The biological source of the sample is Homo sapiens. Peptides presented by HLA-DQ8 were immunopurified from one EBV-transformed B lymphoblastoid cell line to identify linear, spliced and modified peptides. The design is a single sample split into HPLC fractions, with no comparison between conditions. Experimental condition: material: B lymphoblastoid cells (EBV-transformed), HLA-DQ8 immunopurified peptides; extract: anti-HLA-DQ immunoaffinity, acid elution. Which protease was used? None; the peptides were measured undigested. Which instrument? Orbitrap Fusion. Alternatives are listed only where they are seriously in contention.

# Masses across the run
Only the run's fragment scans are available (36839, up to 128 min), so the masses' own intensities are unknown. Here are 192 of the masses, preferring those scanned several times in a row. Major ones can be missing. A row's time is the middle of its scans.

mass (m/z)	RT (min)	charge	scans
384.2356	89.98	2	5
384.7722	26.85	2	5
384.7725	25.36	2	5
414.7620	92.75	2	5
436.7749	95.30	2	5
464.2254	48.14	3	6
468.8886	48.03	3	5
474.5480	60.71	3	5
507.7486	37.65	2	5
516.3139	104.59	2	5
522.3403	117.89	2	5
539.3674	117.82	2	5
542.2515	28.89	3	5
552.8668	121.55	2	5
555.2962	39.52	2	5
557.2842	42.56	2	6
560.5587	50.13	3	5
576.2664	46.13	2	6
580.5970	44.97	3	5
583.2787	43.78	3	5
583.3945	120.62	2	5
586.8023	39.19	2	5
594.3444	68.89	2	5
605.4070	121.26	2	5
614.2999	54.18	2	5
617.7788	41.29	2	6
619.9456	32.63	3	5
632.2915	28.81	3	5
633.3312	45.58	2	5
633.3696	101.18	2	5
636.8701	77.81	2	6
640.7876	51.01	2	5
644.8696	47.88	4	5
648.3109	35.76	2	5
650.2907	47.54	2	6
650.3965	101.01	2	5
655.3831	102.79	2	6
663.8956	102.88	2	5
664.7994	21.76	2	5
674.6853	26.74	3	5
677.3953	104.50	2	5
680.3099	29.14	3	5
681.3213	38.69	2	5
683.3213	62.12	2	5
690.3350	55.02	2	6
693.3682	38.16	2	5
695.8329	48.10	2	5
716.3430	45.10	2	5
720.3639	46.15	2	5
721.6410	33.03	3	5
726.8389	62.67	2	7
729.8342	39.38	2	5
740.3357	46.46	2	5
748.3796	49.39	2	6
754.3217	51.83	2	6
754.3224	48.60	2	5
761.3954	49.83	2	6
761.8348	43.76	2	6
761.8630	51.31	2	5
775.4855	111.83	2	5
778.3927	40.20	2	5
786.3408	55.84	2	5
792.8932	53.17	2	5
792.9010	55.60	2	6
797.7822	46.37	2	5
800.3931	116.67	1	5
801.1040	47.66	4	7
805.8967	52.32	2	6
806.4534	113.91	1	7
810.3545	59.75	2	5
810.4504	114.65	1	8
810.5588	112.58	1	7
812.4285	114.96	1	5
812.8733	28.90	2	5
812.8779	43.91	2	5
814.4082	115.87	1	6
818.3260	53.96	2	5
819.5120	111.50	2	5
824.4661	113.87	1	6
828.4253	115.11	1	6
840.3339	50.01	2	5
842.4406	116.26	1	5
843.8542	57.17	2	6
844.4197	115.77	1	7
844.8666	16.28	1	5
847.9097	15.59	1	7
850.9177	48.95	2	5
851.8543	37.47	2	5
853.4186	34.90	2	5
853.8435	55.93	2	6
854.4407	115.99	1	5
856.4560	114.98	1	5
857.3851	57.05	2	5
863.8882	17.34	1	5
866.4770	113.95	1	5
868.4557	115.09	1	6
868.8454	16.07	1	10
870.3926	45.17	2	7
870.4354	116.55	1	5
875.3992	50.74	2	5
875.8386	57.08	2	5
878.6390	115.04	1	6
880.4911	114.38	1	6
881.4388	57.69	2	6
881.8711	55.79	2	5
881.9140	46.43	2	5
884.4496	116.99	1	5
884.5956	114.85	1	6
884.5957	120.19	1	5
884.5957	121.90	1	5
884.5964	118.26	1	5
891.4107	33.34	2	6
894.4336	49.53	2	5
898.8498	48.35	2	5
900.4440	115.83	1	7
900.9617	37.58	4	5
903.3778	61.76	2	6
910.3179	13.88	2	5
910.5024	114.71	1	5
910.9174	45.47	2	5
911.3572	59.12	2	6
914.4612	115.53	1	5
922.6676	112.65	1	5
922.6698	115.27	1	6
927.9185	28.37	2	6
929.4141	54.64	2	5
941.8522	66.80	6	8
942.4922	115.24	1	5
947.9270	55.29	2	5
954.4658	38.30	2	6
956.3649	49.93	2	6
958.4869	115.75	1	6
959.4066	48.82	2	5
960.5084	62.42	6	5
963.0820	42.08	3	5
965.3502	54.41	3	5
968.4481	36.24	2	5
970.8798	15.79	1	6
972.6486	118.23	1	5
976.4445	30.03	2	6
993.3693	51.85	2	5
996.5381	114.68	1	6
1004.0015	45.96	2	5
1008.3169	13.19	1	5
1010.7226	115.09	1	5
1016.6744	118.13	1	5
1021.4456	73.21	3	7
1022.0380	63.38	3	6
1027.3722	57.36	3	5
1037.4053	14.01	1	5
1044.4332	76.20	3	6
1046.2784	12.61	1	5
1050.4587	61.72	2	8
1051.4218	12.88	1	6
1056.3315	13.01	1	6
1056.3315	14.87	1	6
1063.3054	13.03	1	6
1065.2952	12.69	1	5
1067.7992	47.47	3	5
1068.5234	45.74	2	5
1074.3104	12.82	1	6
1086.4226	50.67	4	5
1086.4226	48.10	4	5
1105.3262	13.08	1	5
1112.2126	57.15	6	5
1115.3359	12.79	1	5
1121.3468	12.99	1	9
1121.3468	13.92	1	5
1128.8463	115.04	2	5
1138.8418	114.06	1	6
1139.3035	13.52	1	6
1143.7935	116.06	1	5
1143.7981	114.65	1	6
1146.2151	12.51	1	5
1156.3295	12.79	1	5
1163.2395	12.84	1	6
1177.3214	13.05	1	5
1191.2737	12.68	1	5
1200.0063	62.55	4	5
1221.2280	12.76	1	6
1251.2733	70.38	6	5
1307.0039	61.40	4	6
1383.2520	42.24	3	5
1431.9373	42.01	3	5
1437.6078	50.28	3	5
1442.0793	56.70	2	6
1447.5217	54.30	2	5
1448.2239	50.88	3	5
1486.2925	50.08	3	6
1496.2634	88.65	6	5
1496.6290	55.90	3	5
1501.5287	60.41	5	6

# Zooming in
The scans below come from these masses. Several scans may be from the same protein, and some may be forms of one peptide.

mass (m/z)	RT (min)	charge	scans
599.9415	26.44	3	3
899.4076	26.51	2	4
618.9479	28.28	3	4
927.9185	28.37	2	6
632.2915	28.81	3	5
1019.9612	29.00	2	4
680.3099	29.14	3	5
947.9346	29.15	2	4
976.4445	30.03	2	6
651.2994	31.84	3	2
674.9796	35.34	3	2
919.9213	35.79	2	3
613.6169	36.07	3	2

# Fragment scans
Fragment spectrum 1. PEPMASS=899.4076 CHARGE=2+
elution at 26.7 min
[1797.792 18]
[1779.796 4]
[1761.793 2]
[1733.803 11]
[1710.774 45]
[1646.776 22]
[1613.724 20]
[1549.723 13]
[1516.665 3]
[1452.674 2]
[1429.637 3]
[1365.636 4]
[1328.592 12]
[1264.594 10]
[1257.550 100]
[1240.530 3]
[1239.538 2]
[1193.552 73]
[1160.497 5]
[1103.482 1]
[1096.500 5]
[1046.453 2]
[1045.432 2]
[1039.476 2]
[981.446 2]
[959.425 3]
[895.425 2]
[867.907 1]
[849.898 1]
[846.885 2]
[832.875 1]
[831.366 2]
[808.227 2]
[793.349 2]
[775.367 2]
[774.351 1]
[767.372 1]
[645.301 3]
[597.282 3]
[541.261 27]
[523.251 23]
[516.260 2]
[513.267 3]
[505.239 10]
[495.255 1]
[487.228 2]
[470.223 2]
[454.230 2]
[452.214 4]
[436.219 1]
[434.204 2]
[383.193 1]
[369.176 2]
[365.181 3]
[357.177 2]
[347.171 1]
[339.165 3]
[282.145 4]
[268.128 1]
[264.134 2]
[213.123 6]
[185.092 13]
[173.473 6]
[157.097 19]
Possible sequences: {"SPPSTAPGGSGAGEERM[+15.9949]PP": "99%"}
Source protein: Interleukin-2 receptor subunit beta (IL2RB, P14784)
Peak annotations:
a2: 157.097
b2: 185.092
y2: 213.123
b3-18: 264.134
b3: 282.145
PSTA internal: 357.177
b4: 369.176
PPST internal: 383.193
b5-18: 452.214
PPSTA internal: 454.230
b5: 470.223
a6: 513.267
y4: 516.260
b6-18: 523.251
b6: 541.261
y5: 645.301
y7-64: 767.372
y6: 774.351
b17(2+): 793.349
y7: 831.366
b18-18(2+): 832.875
y18-18(2+): 846.885
y9-64: 895.425
y9: 959.425
y11-64: 1039.476
y10: 1046.453
y12-64: 1096.500
y11: 1103.482
y12: 1160.497
y13-64: 1193.552
y13-18: 1239.538
y13-17: 1240.530
y13: 1257.550
y14-64: 1264.594
y14: 1328.592
y15-64: 1365.636
y15: 1429.637
y16-64: 1452.674
y16: 1516.665
y17-64: 1549.723
y17: 1613.724
y18-64: 1646.776
y18: 1710.774

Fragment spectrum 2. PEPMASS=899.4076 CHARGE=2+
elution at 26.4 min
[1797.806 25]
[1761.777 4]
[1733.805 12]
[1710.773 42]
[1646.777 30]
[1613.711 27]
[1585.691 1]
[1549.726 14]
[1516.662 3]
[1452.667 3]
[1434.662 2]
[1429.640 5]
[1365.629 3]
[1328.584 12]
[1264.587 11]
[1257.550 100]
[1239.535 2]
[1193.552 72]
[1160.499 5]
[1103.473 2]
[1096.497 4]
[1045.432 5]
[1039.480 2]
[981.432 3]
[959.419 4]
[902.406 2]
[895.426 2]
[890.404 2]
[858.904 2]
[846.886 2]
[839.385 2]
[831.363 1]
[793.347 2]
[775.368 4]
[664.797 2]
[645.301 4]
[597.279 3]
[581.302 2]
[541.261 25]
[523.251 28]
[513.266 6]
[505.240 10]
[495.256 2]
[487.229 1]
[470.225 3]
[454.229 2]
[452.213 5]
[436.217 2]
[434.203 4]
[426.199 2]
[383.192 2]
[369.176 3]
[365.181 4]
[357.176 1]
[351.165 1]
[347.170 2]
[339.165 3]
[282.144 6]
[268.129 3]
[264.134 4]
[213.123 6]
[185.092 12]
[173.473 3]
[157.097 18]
The same precursor as scan 1 and at about the same time. Recurring here: scan 1's y11, y12, y13, y14, y15, y16, y17 and y18.
Possible sequences: {"SPPSTAPGGSGAGEERM[+15.9949]PP": "99%"}
Source protein: Interleukin-2 receptor subunit beta (IL2RB, P14784)
Peak annotations:
a2: 157.097
b2: 185.092
y2: 213.123
b3-18: 264.134
b3: 282.144
b4-18: 351.165
PSTA internal: 357.176
b4: 369.176
PPST internal: 383.192
b5-18: 452.213
PPSTA internal: 454.229
b5: 470.225
a6: 513.266
b6-18: 523.251
b6: 541.261
y5-64: 581.302
y5: 645.301
y14(2+): 664.797
b17(2+): 793.347
y7: 831.363
b10: 839.385
y18-18(2+): 846.886
precursor-18(2+): 890.404
y9-64: 895.426
y8: 902.406
y9: 959.419
y11-64: 1039.480
y12-64: 1096.497
y11: 1103.473
y12: 1160.499
y13-64: 1193.552
y13-18: 1239.535
y13: 1257.550
y14-64: 1264.587
y14: 1328.584
y15-64: 1365.629
y15: 1429.640
y16-64: 1452.667
y16: 1516.662
y17-64: 1549.726
b17: 1585.691
y17: 1613.711
y18-64: 1646.777
y18: 1710.773
precursor: 1797.806

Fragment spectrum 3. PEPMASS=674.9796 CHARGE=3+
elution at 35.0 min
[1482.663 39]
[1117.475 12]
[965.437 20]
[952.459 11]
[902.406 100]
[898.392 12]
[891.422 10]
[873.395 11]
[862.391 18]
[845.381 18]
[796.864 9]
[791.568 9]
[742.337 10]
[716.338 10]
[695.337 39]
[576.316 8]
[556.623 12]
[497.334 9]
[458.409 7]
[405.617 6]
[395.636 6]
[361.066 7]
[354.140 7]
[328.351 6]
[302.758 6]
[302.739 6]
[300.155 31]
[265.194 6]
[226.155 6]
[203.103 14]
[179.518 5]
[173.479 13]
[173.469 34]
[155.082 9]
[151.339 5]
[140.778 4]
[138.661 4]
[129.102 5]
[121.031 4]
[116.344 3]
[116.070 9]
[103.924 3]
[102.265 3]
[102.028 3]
Possible sequences: {"GPSPPSTAPGGSGAGEERMPPS": "90%"}
Source protein: Interleukin-2 receptor subunit beta (IL2RB, P14784)
Peak annotations:
b2: 155.082
y2: 203.103
y3: 300.155
b8: 695.337
y6: 716.338
b18(2+): 796.864
y7: 845.381
b19(2+): 862.391
y8: 902.406
y16-18: 1482.663

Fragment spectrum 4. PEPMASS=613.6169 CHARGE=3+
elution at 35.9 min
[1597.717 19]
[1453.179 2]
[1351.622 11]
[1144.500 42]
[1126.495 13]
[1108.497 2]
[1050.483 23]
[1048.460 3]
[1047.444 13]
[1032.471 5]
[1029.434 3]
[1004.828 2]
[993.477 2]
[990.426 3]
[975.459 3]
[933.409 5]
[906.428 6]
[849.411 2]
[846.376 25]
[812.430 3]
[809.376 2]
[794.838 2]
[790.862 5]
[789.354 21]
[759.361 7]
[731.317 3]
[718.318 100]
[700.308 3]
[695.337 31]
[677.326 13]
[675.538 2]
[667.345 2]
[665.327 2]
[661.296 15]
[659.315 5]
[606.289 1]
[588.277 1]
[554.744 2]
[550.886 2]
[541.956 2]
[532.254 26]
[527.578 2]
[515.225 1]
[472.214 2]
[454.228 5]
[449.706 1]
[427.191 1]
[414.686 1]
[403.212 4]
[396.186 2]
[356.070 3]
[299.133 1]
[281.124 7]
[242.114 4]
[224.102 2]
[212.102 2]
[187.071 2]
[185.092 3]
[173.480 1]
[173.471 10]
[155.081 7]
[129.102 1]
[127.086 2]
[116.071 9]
Compared with scan 3, the neutral mass is about 184.09 Da lighter. Shared peaks include scan 3's b2 and b8. Shifted by that mass: scan 3's y3 to 116.071 (y1 here), y6 to 532.254 (y4 here), y7 to 661.296 (y5 here), y8 to 718.318 (y6 here).
Possible sequences: {"GPSPPSTAPGGSGAGEERMP": "99%"}
Source protein: Interleukin-2 receptor subunit beta (IL2RB, P14784)
Peak annotations:
y1: 116.071
a2: 127.086
b2: 155.081
PS internal: 185.092
GE internal: 187.071
PGG internal: 212.102
b3-18: 224.102
b3: 242.114
PGGS internal: 299.133
y3: 403.212
y8-18(2+): 414.686
PGGSGA internal: 427.191
PPSTA internal: 454.228
GEER internal: 472.214
y4-17: 515.225
y4: 532.254
b7-18: 606.289
y5: 661.296
a8: 667.345
b8-18: 677.326
b8: 695.337
y6-18: 700.308
y6: 718.318
y7: 789.354
y8: 846.376
b10: 849.411
b11: 906.428
y9: 933.409
b12-18: 975.459
y10: 990.426
y11-18: 1029.434
b13-18: 1032.471
y11: 1047.444
b13: 1050.483
y12-18: 1126.495
y12: 1144.500
y17: 1597.717

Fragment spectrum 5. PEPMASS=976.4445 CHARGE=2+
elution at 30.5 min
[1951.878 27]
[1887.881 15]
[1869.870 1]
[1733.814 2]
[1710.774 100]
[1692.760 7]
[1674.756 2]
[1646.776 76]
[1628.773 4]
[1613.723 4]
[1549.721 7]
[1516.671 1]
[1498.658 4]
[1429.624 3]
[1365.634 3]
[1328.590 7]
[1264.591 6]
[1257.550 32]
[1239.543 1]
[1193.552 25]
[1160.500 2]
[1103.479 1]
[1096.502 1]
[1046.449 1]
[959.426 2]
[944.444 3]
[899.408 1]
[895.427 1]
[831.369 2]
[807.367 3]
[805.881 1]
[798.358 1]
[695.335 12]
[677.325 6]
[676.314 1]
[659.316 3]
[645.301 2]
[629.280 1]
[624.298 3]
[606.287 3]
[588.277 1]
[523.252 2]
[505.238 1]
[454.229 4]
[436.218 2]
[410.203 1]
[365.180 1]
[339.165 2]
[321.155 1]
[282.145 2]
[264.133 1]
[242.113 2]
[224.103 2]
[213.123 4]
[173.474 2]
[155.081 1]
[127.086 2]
Against scan 1, this peptide measures about 154.07 Da heavier. Recurring here: scan 1's y11, y12, y13, y14, y15, y16, y17 and y18. Moved by the same mass: scan 1's b2 to 339.165 (b4 here), b3 to 436.218 (b5 here), b4 to 523.252 (b6 here), b5 to 624.298 (b7 here), b6 to 695.335 (b8 here).
Possible sequences: {"GPSPPSTAPGGSGAGEERM[+15.9949]PP": "99%"}
Source protein: Interleukin-2 receptor subunit beta (IL2RB, P14784)
Peak annotations:
a2: 127.086
b2: 155.081
y2: 213.123
b3-18: 224.103
b3: 242.113
PSP-18 internal: 264.133
PSP internal: 282.145
b4-18: 321.155
b4: 339.165
b5: 436.218
PPSTA internal: 454.229
b6-18: 505.238
b6: 523.252
b7-18: 606.287
b7: 624.298
y13(2+): 629.280
y5: 645.301
b8-18: 677.325
b8: 695.335
y17-18(2+): 798.358
y17(2+): 807.367
y7: 831.369
y9-64: 895.427
y19(2+): 899.408
precursor-64(2+): 944.444
y9: 959.426
y10: 1046.449
y12-64: 1096.502
y11: 1103.479
y12: 1160.500
y13-64: 1193.552
y13-18: 1239.543
y13: 1257.550
y14-64: 1264.591
y14: 1328.590
y15-64: 1365.634
y15: 1429.624
y16-18: 1498.658
y16: 1516.671
y17-64: 1549.721
y17: 1613.723
y18-64: 1646.776
y18-18: 1692.760
y18: 1710.774
y19-64: 1733.814
precursor: 1951.878

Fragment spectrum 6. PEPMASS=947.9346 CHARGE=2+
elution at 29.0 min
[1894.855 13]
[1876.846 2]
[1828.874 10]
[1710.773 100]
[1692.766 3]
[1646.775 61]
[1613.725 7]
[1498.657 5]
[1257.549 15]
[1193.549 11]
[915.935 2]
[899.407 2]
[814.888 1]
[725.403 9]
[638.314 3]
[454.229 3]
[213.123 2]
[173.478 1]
Against scan 5, this peptide measures about 57.02 Da lighter. Recurring here: that scan's y2, y13, y17, y18 and y19(2+). Moved by the same mass: that scan's b8 to 638.314 (b7 here).
Possible sequences: {"PSPPSTAPGGSGAGEERM[+15.9949]PP": "90%"}
Source protein: Interleukin-2 receptor subunit beta (IL2RB, P14784)
Peak annotations:
y2: 213.123
PPSTA internal: 454.229
b7: 638.314
y19(2+): 899.407
precursor-64(2+): 915.935
y13-64: 1193.549
y13: 1257.549
y16-18: 1498.657
y17: 1613.725
y18-64: 1646.775
y18-18: 1692.766
y18: 1710.773
precursor: 1894.855

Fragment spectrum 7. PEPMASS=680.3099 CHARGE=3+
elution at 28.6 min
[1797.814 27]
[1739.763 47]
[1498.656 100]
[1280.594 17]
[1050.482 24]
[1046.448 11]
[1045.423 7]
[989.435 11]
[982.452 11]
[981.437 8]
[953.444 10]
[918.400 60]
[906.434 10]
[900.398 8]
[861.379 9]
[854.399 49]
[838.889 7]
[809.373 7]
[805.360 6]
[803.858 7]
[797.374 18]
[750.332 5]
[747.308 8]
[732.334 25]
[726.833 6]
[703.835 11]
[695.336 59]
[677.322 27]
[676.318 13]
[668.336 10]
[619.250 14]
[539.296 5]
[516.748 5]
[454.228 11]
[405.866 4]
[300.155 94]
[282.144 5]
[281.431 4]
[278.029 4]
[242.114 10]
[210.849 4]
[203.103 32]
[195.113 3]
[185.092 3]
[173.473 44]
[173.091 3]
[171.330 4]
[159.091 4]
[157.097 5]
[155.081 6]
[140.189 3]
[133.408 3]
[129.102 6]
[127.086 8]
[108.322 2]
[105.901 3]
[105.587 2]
Relative to scan 3, the neutral mass is about 15.99 Da heavier. Shared peaks include that scan's b2, b8, y2 and y3. Moved by the same mass: scan 3's y6 to 732.334, y7 to 861.379, y8 to 918.400.
Possible sequences: {"GPSPPSTAPGGSGAGEERM[+15.9949]PPS": "99%"}
Source protein: Interleukin-2 receptor subunit beta (IL2RB, P14784)
Peak annotations:
a2: 127.086
b2: 155.081
TA internal: 173.091
y2-18: 185.092
PP internal: 195.113
y2: 203.103
b3: 242.114
y3-18: 282.144
y3: 300.155
PPSTA internal: 454.228
y5-64: 539.296
y6-64: 668.336
b8-18: 677.322
b8: 695.336
y6: 732.334
y16-17(2+): 750.332
y7-64: 797.374
y8-64: 854.399
y7: 861.379
b11: 906.434
y8: 918.400
y21-18(2+): 982.452
y9: 989.435
y10: 1046.448
b13: 1050.482
y14-64: 1280.594
y16-18: 1498.656
b19: 1739.763
y19: 1797.814

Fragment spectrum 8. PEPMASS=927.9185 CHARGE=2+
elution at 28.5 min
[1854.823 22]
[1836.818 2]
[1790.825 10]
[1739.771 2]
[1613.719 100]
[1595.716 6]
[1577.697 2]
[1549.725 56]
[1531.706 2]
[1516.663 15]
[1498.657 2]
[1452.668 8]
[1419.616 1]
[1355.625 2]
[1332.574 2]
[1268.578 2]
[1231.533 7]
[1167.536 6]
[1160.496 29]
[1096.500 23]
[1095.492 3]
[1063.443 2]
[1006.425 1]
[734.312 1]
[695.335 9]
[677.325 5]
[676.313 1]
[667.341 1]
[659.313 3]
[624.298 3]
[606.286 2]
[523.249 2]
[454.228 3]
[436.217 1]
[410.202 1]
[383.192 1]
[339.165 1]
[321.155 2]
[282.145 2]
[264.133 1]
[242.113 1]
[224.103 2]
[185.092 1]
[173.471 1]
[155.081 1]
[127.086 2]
Against scan 4, the neutral mass is about 15.99 Da heavier. The peaks in common include that scan's b2, b3 and b8. Shifted by that mass: that scan's y6 to 734.312, y10 to 1006.425, y11 to 1063.443, y12 to 1160.496, y17 to 1613.719.
Possible sequences: {"GPSPPSTAPGGSGAGEERM[+15.9949]P": "99%"}
Source protein: Interleukin-2 receptor subunit beta (IL2RB, P14784)
Peak annotations:
a2: 127.086
b2: 155.081
PS internal: 185.092
b3-18: 224.103
b3: 242.113
PSP-18 internal: 264.133
PSP internal: 282.145
b4-18: 321.155
b4: 339.165
PPST internal: 383.192
b5: 436.217
PPSTA internal: 454.228
b6: 523.249
b7-18: 606.286
b7: 624.298
a8: 667.341
b8-18: 677.325
b8: 695.335
y6: 734.312
y10: 1006.425
y11: 1063.443
y12-64: 1096.500
y12: 1160.496
y13-64: 1167.536
y13: 1231.533
y14-64: 1268.578
y14: 1332.574
y15: 1419.616
y16-64: 1452.668
y16-18: 1498.657
y16: 1516.663
y17-64: 1549.725
y17-18: 1595.716
y17: 1613.719
b19: 1739.771
precursor: 1854.823

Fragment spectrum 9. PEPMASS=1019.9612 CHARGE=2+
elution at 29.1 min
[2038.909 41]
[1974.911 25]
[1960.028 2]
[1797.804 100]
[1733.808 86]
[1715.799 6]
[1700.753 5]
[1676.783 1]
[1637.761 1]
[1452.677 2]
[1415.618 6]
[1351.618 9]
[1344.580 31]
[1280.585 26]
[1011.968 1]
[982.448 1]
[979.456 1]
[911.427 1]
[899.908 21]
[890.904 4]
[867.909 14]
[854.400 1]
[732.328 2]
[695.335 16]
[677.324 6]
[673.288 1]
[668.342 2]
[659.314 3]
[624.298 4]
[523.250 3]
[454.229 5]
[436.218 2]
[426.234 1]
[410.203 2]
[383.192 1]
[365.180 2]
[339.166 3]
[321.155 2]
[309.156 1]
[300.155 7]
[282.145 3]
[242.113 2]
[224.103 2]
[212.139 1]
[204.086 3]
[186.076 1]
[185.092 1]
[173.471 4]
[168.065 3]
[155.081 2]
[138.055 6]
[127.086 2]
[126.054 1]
The same neutral mass as scan 7, in a different charge state. Recurring here: scan 7's b2, b3, b8, y3, y6 and y19.
Possible sequences: {"GPSPPSTAPGGSGAGEERM[+15.9949]PPS": "90%"}
Source protein: Interleukin-2 receptor subunit beta (IL2RB, P14784)
Peak annotations:
a2: 127.086
b2: 155.081
y2-18: 185.092
b3-18: 224.103
b3: 242.113
y3-18: 282.145
y3: 300.155
b4-18: 321.155
b4: 339.166
y4-64: 383.192
b5: 436.218
PPSTA internal: 454.229
b6: 523.250
b7: 624.298
b8-18: 677.324
b8: 695.335
y6: 732.328
y8-64: 854.400
y21-18(2+): 982.448
y14-64: 1280.585
y14: 1344.580
y15-64: 1351.618
y15: 1415.618
y16-64: 1452.677
y18: 1700.753
y19-64: 1733.808
y19: 1797.804
precursor: 2038.909

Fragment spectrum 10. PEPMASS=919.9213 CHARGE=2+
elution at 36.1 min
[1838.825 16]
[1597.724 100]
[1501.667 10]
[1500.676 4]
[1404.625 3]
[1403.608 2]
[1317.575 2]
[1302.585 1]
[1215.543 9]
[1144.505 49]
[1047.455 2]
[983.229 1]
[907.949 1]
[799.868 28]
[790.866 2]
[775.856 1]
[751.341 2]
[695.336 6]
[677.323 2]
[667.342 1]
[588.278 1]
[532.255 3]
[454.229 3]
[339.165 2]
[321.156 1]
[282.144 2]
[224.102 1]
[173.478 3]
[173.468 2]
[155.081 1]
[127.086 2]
The same neutral mass as scan 4, at another charge and at about the same time. The peaks in common include that scan's b2, b8, y4, y11, y12 and y17.
Possible sequences: {"GPSPPSTAPGGSGAGEERMP": "90%"}
Source protein: Interleukin-2 receptor subunit beta (IL2RB, P14784)
Peak annotations:
a2: 127.086
b2: 155.081
b3-18: 224.102
PSP internal: 282.144
b4-18: 321.156
b4: 339.165
PPSTA internal: 454.229
y4: 532.255
a8: 667.342
b8-18: 677.323
b8: 695.336
y11: 1047.455
y12: 1144.505
y13: 1215.543
y16: 1500.676
y17: 1597.724
precursor: 1838.825

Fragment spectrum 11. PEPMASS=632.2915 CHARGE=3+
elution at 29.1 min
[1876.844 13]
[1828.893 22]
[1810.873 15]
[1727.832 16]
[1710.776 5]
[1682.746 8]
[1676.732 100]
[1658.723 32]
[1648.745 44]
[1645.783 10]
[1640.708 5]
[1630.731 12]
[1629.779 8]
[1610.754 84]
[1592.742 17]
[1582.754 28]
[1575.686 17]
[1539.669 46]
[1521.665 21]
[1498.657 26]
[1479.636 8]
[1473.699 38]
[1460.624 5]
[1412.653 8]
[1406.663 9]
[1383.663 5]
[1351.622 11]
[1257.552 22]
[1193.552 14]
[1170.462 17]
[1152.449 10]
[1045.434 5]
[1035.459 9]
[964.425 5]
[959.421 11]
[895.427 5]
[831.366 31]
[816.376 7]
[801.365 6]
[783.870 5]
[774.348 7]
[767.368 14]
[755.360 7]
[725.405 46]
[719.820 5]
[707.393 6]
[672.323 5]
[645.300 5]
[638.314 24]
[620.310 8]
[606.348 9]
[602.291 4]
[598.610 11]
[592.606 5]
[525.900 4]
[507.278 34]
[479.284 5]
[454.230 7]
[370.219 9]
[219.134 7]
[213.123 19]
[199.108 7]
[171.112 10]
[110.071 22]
Same neutral mass as scan 6, at another charge and at about the same time. The peaks in common include scan 6's b7, y2, y13 and y18.
Possible sequences: {"PSPPSTAPGGSGAGEERM[+15.9949]PP": "90%"}
Source protein: Interleukin-2 receptor subunit beta (IL2RB, P14784)
Peak annotations:
y2: 213.123
b7: 638.314
y5: 645.300
y7-64: 767.368
y6: 774.348
y7: 831.366
y9-64: 895.427
y9: 959.421
y13-64: 1193.552
y13: 1257.552
y16-18: 1498.657
b18: 1682.746
y18: 1710.776

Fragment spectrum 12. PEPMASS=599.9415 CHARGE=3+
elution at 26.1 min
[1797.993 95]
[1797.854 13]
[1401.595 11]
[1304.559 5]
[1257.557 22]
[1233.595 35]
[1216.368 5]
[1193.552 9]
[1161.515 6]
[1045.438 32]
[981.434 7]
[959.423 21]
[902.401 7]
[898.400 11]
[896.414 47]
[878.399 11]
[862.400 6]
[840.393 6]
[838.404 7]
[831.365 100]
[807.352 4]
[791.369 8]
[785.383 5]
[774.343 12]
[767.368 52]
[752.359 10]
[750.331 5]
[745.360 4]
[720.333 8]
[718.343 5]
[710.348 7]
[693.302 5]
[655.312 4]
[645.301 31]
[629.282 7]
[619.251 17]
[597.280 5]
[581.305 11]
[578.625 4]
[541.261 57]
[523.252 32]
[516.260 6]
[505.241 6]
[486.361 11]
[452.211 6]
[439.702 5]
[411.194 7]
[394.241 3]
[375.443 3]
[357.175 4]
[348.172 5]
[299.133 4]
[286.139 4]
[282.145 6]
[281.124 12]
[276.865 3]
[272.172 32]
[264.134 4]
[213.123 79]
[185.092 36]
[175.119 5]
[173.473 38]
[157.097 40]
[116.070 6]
Same neutral mass as scan 1, at another charge. Recurring here: that scan's b6, y2, y4, y5, y6, y7, y9 and y13.
Possible sequences: {"SPPSTAPGGSGAGEERM[+15.9949]PP": "99%"}
Source protein: Interleukin-2 receptor subunit beta (IL2RB, P14784)
Peak annotations:
y1: 116.070
a2: 157.097
b2: 185.092
y2: 213.123
b3-18: 264.134
b3: 282.145
PST internal: 286.139
PGGS internal: 299.133
PSTA internal: 357.175
b5-18: 452.211
y4: 516.260
b6-18: 523.252
b6: 541.261
y5-64: 581.305
y13-64(2+): 597.280
y13(2+): 629.282
y5: 645.301
y6-64: 710.348
y16-17(2+): 750.331
b9: 752.359
y7-64: 767.368
y6: 774.343
y7: 831.365
y8-64: 838.404
b11-18: 878.399
b11: 896.414
y8: 902.401
y9: 959.423
y13-64: 1193.552
y13: 1257.557

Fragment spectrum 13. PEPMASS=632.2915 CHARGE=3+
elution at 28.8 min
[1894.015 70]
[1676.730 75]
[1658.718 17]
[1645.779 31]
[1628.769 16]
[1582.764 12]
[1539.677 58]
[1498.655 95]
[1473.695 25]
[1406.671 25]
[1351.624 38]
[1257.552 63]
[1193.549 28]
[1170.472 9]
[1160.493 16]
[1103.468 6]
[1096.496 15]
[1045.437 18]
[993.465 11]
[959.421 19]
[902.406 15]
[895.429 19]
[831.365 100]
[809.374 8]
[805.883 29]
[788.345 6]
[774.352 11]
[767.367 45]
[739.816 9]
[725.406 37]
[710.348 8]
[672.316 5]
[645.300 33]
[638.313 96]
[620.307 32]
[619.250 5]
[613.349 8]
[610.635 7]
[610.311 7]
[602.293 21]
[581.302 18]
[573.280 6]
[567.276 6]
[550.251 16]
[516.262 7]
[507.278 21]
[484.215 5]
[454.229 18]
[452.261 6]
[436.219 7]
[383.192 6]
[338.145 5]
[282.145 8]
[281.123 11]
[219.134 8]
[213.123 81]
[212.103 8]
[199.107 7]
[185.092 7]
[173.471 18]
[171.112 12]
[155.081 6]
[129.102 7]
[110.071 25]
Same precursor as scan 11 and at about the same time. Recurring here: scan 11's b7, y2, y5, y6, y7, y9 and y13.
Possible sequences: {"PSPPSTAPGGSGAGEERM[+15.9949]PP": "99%"}
Source protein: Interleukin-2 receptor subunit beta (IL2RB, P14784)
Peak annotations:
PG internal: 155.081
b2: 185.092
PGG internal: 212.103
y2: 213.123
b3: 282.145
PPST internal: 383.192
y4-64: 452.261
PPSTA internal: 454.229
y4: 516.262
b6: 567.276
y5-64: 581.302
b7-18: 620.307
b7: 638.313
y5: 645.300
y6-64: 710.348
y7-64: 767.367
y6: 774.352
y7: 831.365
y9-64: 895.429
y8: 902.406
y9: 959.421
b12: 993.465
y12-64: 1096.496
y11: 1103.468
y12: 1160.493
y13-64: 1193.549
y13: 1257.552
y16-18: 1498.655

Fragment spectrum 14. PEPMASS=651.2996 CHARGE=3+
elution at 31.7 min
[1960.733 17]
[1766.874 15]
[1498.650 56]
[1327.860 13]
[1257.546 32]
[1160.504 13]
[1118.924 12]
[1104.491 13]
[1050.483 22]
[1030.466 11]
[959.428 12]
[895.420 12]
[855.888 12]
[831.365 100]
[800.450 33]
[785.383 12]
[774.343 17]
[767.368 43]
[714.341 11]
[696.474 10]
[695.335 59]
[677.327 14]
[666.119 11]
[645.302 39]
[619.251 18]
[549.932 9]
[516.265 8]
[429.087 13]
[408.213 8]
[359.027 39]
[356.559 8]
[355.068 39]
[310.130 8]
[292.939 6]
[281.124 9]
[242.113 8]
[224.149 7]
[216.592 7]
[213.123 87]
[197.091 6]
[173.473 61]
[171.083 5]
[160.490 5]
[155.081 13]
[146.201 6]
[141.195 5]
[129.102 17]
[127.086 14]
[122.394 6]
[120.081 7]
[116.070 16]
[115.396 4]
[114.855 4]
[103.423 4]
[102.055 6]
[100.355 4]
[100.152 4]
The same neutral mass as scan 5, in a different charge state. The peaks in common include that scan's b3, b8, y2, y5, y7, y9, y12 and y13.
Possible sequences: {"GPSPPSTAPGGSGAGEERM[+15.9949]PP": "99%"}
Source protein: Interleukin-2 receptor subunit beta (IL2RB, P14784)
Peak annotations:
immonium E: 102.055
y1: 116.070
a2: 127.086
b2: 155.081
y2: 213.123
b3: 242.113
y4: 516.265
y5: 645.302
b8-18: 677.327
b8: 695.335
y7-64: 767.368
y6: 774.343
y7: 831.365
y18(2+): 855.888
y9-64: 895.420
y9: 959.428
b13: 1050.483
y12: 1160.504
y13: 1257.546
y16-18: 1498.650

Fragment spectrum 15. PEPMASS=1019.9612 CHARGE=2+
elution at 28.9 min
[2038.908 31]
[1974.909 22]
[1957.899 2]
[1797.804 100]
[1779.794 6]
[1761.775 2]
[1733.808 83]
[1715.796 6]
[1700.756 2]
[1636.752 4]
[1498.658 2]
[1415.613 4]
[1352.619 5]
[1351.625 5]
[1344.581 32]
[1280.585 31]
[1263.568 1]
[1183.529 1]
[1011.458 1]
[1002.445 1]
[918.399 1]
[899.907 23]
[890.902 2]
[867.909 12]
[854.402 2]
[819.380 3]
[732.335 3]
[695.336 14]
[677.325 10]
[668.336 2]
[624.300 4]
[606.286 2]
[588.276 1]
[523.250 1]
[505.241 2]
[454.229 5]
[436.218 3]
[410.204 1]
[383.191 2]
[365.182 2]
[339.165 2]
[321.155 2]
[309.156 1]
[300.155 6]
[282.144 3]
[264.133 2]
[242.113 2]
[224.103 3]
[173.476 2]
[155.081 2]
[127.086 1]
Same precursor as scan 9 and at about the same time. Shared peaks include scan 9's b7, b8, y3, y6, y14, y15, y18 and y19.
Possible sequences: {"GPSPPSTAPGGSGAGEERM[+15.9949]PPS": "90%"}
Source protein: Interleukin-2 receptor subunit beta (IL2RB, P14784)
Peak annotations:
a2: 127.086
b2: 155.081
b3-18: 224.103
b3: 242.113
y3-18: 282.144
y3: 300.155
b4-18: 321.155
b4: 339.165
y4-64: 383.191
b5: 436.218
PPSTA internal: 454.229
b6-18: 505.241
b6: 523.250
b7-18: 606.286
b7: 624.300
y6-64: 668.336
b8-18: 677.325
b8: 695.336
y6: 732.335
y8-64: 854.402
y19-17(2+): 890.902
y8: 918.399
precursor-17(2+): 1011.458
y13-64: 1183.529
y14-64: 1280.585
y14: 1344.581
y15-64: 1351.625
y15-64 iso1: 1352.619
y15: 1415.613
y16-18: 1498.658
y18-64: 1636.752
y18: 1700.756
y19-64: 1733.808
y19-18: 1779.794
y19: 1797.804
precursor: 2038.908

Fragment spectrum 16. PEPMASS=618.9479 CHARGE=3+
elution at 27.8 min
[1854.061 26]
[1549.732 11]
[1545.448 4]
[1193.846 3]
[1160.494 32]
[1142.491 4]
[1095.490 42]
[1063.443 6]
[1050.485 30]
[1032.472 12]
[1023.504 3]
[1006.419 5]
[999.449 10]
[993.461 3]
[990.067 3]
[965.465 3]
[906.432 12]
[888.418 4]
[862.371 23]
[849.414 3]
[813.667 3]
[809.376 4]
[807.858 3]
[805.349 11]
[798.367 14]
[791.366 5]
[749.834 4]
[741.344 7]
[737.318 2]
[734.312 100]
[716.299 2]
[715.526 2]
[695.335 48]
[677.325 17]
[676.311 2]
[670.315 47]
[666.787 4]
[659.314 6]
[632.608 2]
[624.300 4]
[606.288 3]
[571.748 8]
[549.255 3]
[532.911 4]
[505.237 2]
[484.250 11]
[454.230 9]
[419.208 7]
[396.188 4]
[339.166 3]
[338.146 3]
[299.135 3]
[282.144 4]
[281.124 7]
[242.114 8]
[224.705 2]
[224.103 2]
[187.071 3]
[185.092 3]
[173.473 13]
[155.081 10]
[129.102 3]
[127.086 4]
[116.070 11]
Same neutral mass as scan 8, at another charge. Recurring here: that scan's b3, b4, b7, b8, y6, y10, y11 and y12.
Possible sequences: {"GPSPPSTAPGGSGAGEERM[+15.9949]P": "99%"}
Source protein: Interleukin-2 receptor subunit beta (IL2RB, P14784)
Peak annotations:
y1: 116.070
a2: 127.086
b2: 155.081
PS internal: 185.092
GE internal: 187.071
b3-18: 224.103
b3: 242.114
PSP internal: 282.144
PGGS internal: 299.135
b4: 339.166
y3: 419.208
PPSTA internal: 454.230
y4-64: 484.250
b6-18: 505.237
y12-18(2+): 571.748
b7-18: 606.288
b7: 624.300
y14(2+): 666.787
y6-64: 670.315
b8-18: 677.325
b8: 695.335
y6-18: 716.299
y6: 734.312
y16-18(2+): 749.834
y17-18(2+): 798.367
y7: 805.349
b10: 849.414
y8: 862.371
b11-18: 888.418
b11: 906.432
a12: 965.465
b12: 993.461
y11-64: 999.449
y10: 1006.419
b13-18: 1032.472
b13: 1050.485
y11: 1063.443
y12-18: 1142.491
y12: 1160.494

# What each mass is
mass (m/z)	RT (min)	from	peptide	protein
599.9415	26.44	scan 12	SPPSTAPGGSGAGEERM[+15.9949]PP	IL2RB
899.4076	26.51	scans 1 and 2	SPPSTAPGGSGAGEERM[+15.9949]PP	IL2RB
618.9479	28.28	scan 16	GPSPPSTAPGGSGAGEERM[+15.9949]P	IL2RB
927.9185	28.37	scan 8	GPSPPSTAPGGSGAGEERM[+15.9949]P	IL2RB
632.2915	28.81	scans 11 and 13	PSPPSTAPGGSGAGEERM[+15.9949]PP	IL2RB
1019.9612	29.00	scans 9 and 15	GPSPPSTAPGGSGAGEERM[+15.9949]PPS	IL2RB
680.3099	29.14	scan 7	GPSPPSTAPGGSGAGEERM[+15.9949]PPS	IL2RB
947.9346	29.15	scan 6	PSPPSTAPGGSGAGEERM[+15.9949]PP	IL2RB
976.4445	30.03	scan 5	GPSPPSTAPGGSGAGEERM[+15.9949]PP	IL2RB
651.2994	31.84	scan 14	GPSPPSTAPGGSGAGEERM[+15.9949]PP	IL2RB
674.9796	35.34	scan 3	GPSPPSTAPGGSGAGEERMPPS	IL2RB
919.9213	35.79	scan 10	GPSPPSTAPGGSGAGEERMP	IL2RB
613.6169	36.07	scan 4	GPSPPSTAPGGSGAGEERMP	IL2RB

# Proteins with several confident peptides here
- Scans 1, 2, 3, 4, 5, 6, 7, 8, 9, 10, 11, 12, 13, 14, 15 and 16: 5 peptides of Interleukin-2 receptor subunit beta (IL2RB, P14784). These scans cover residues 437-458 of its 551 residues.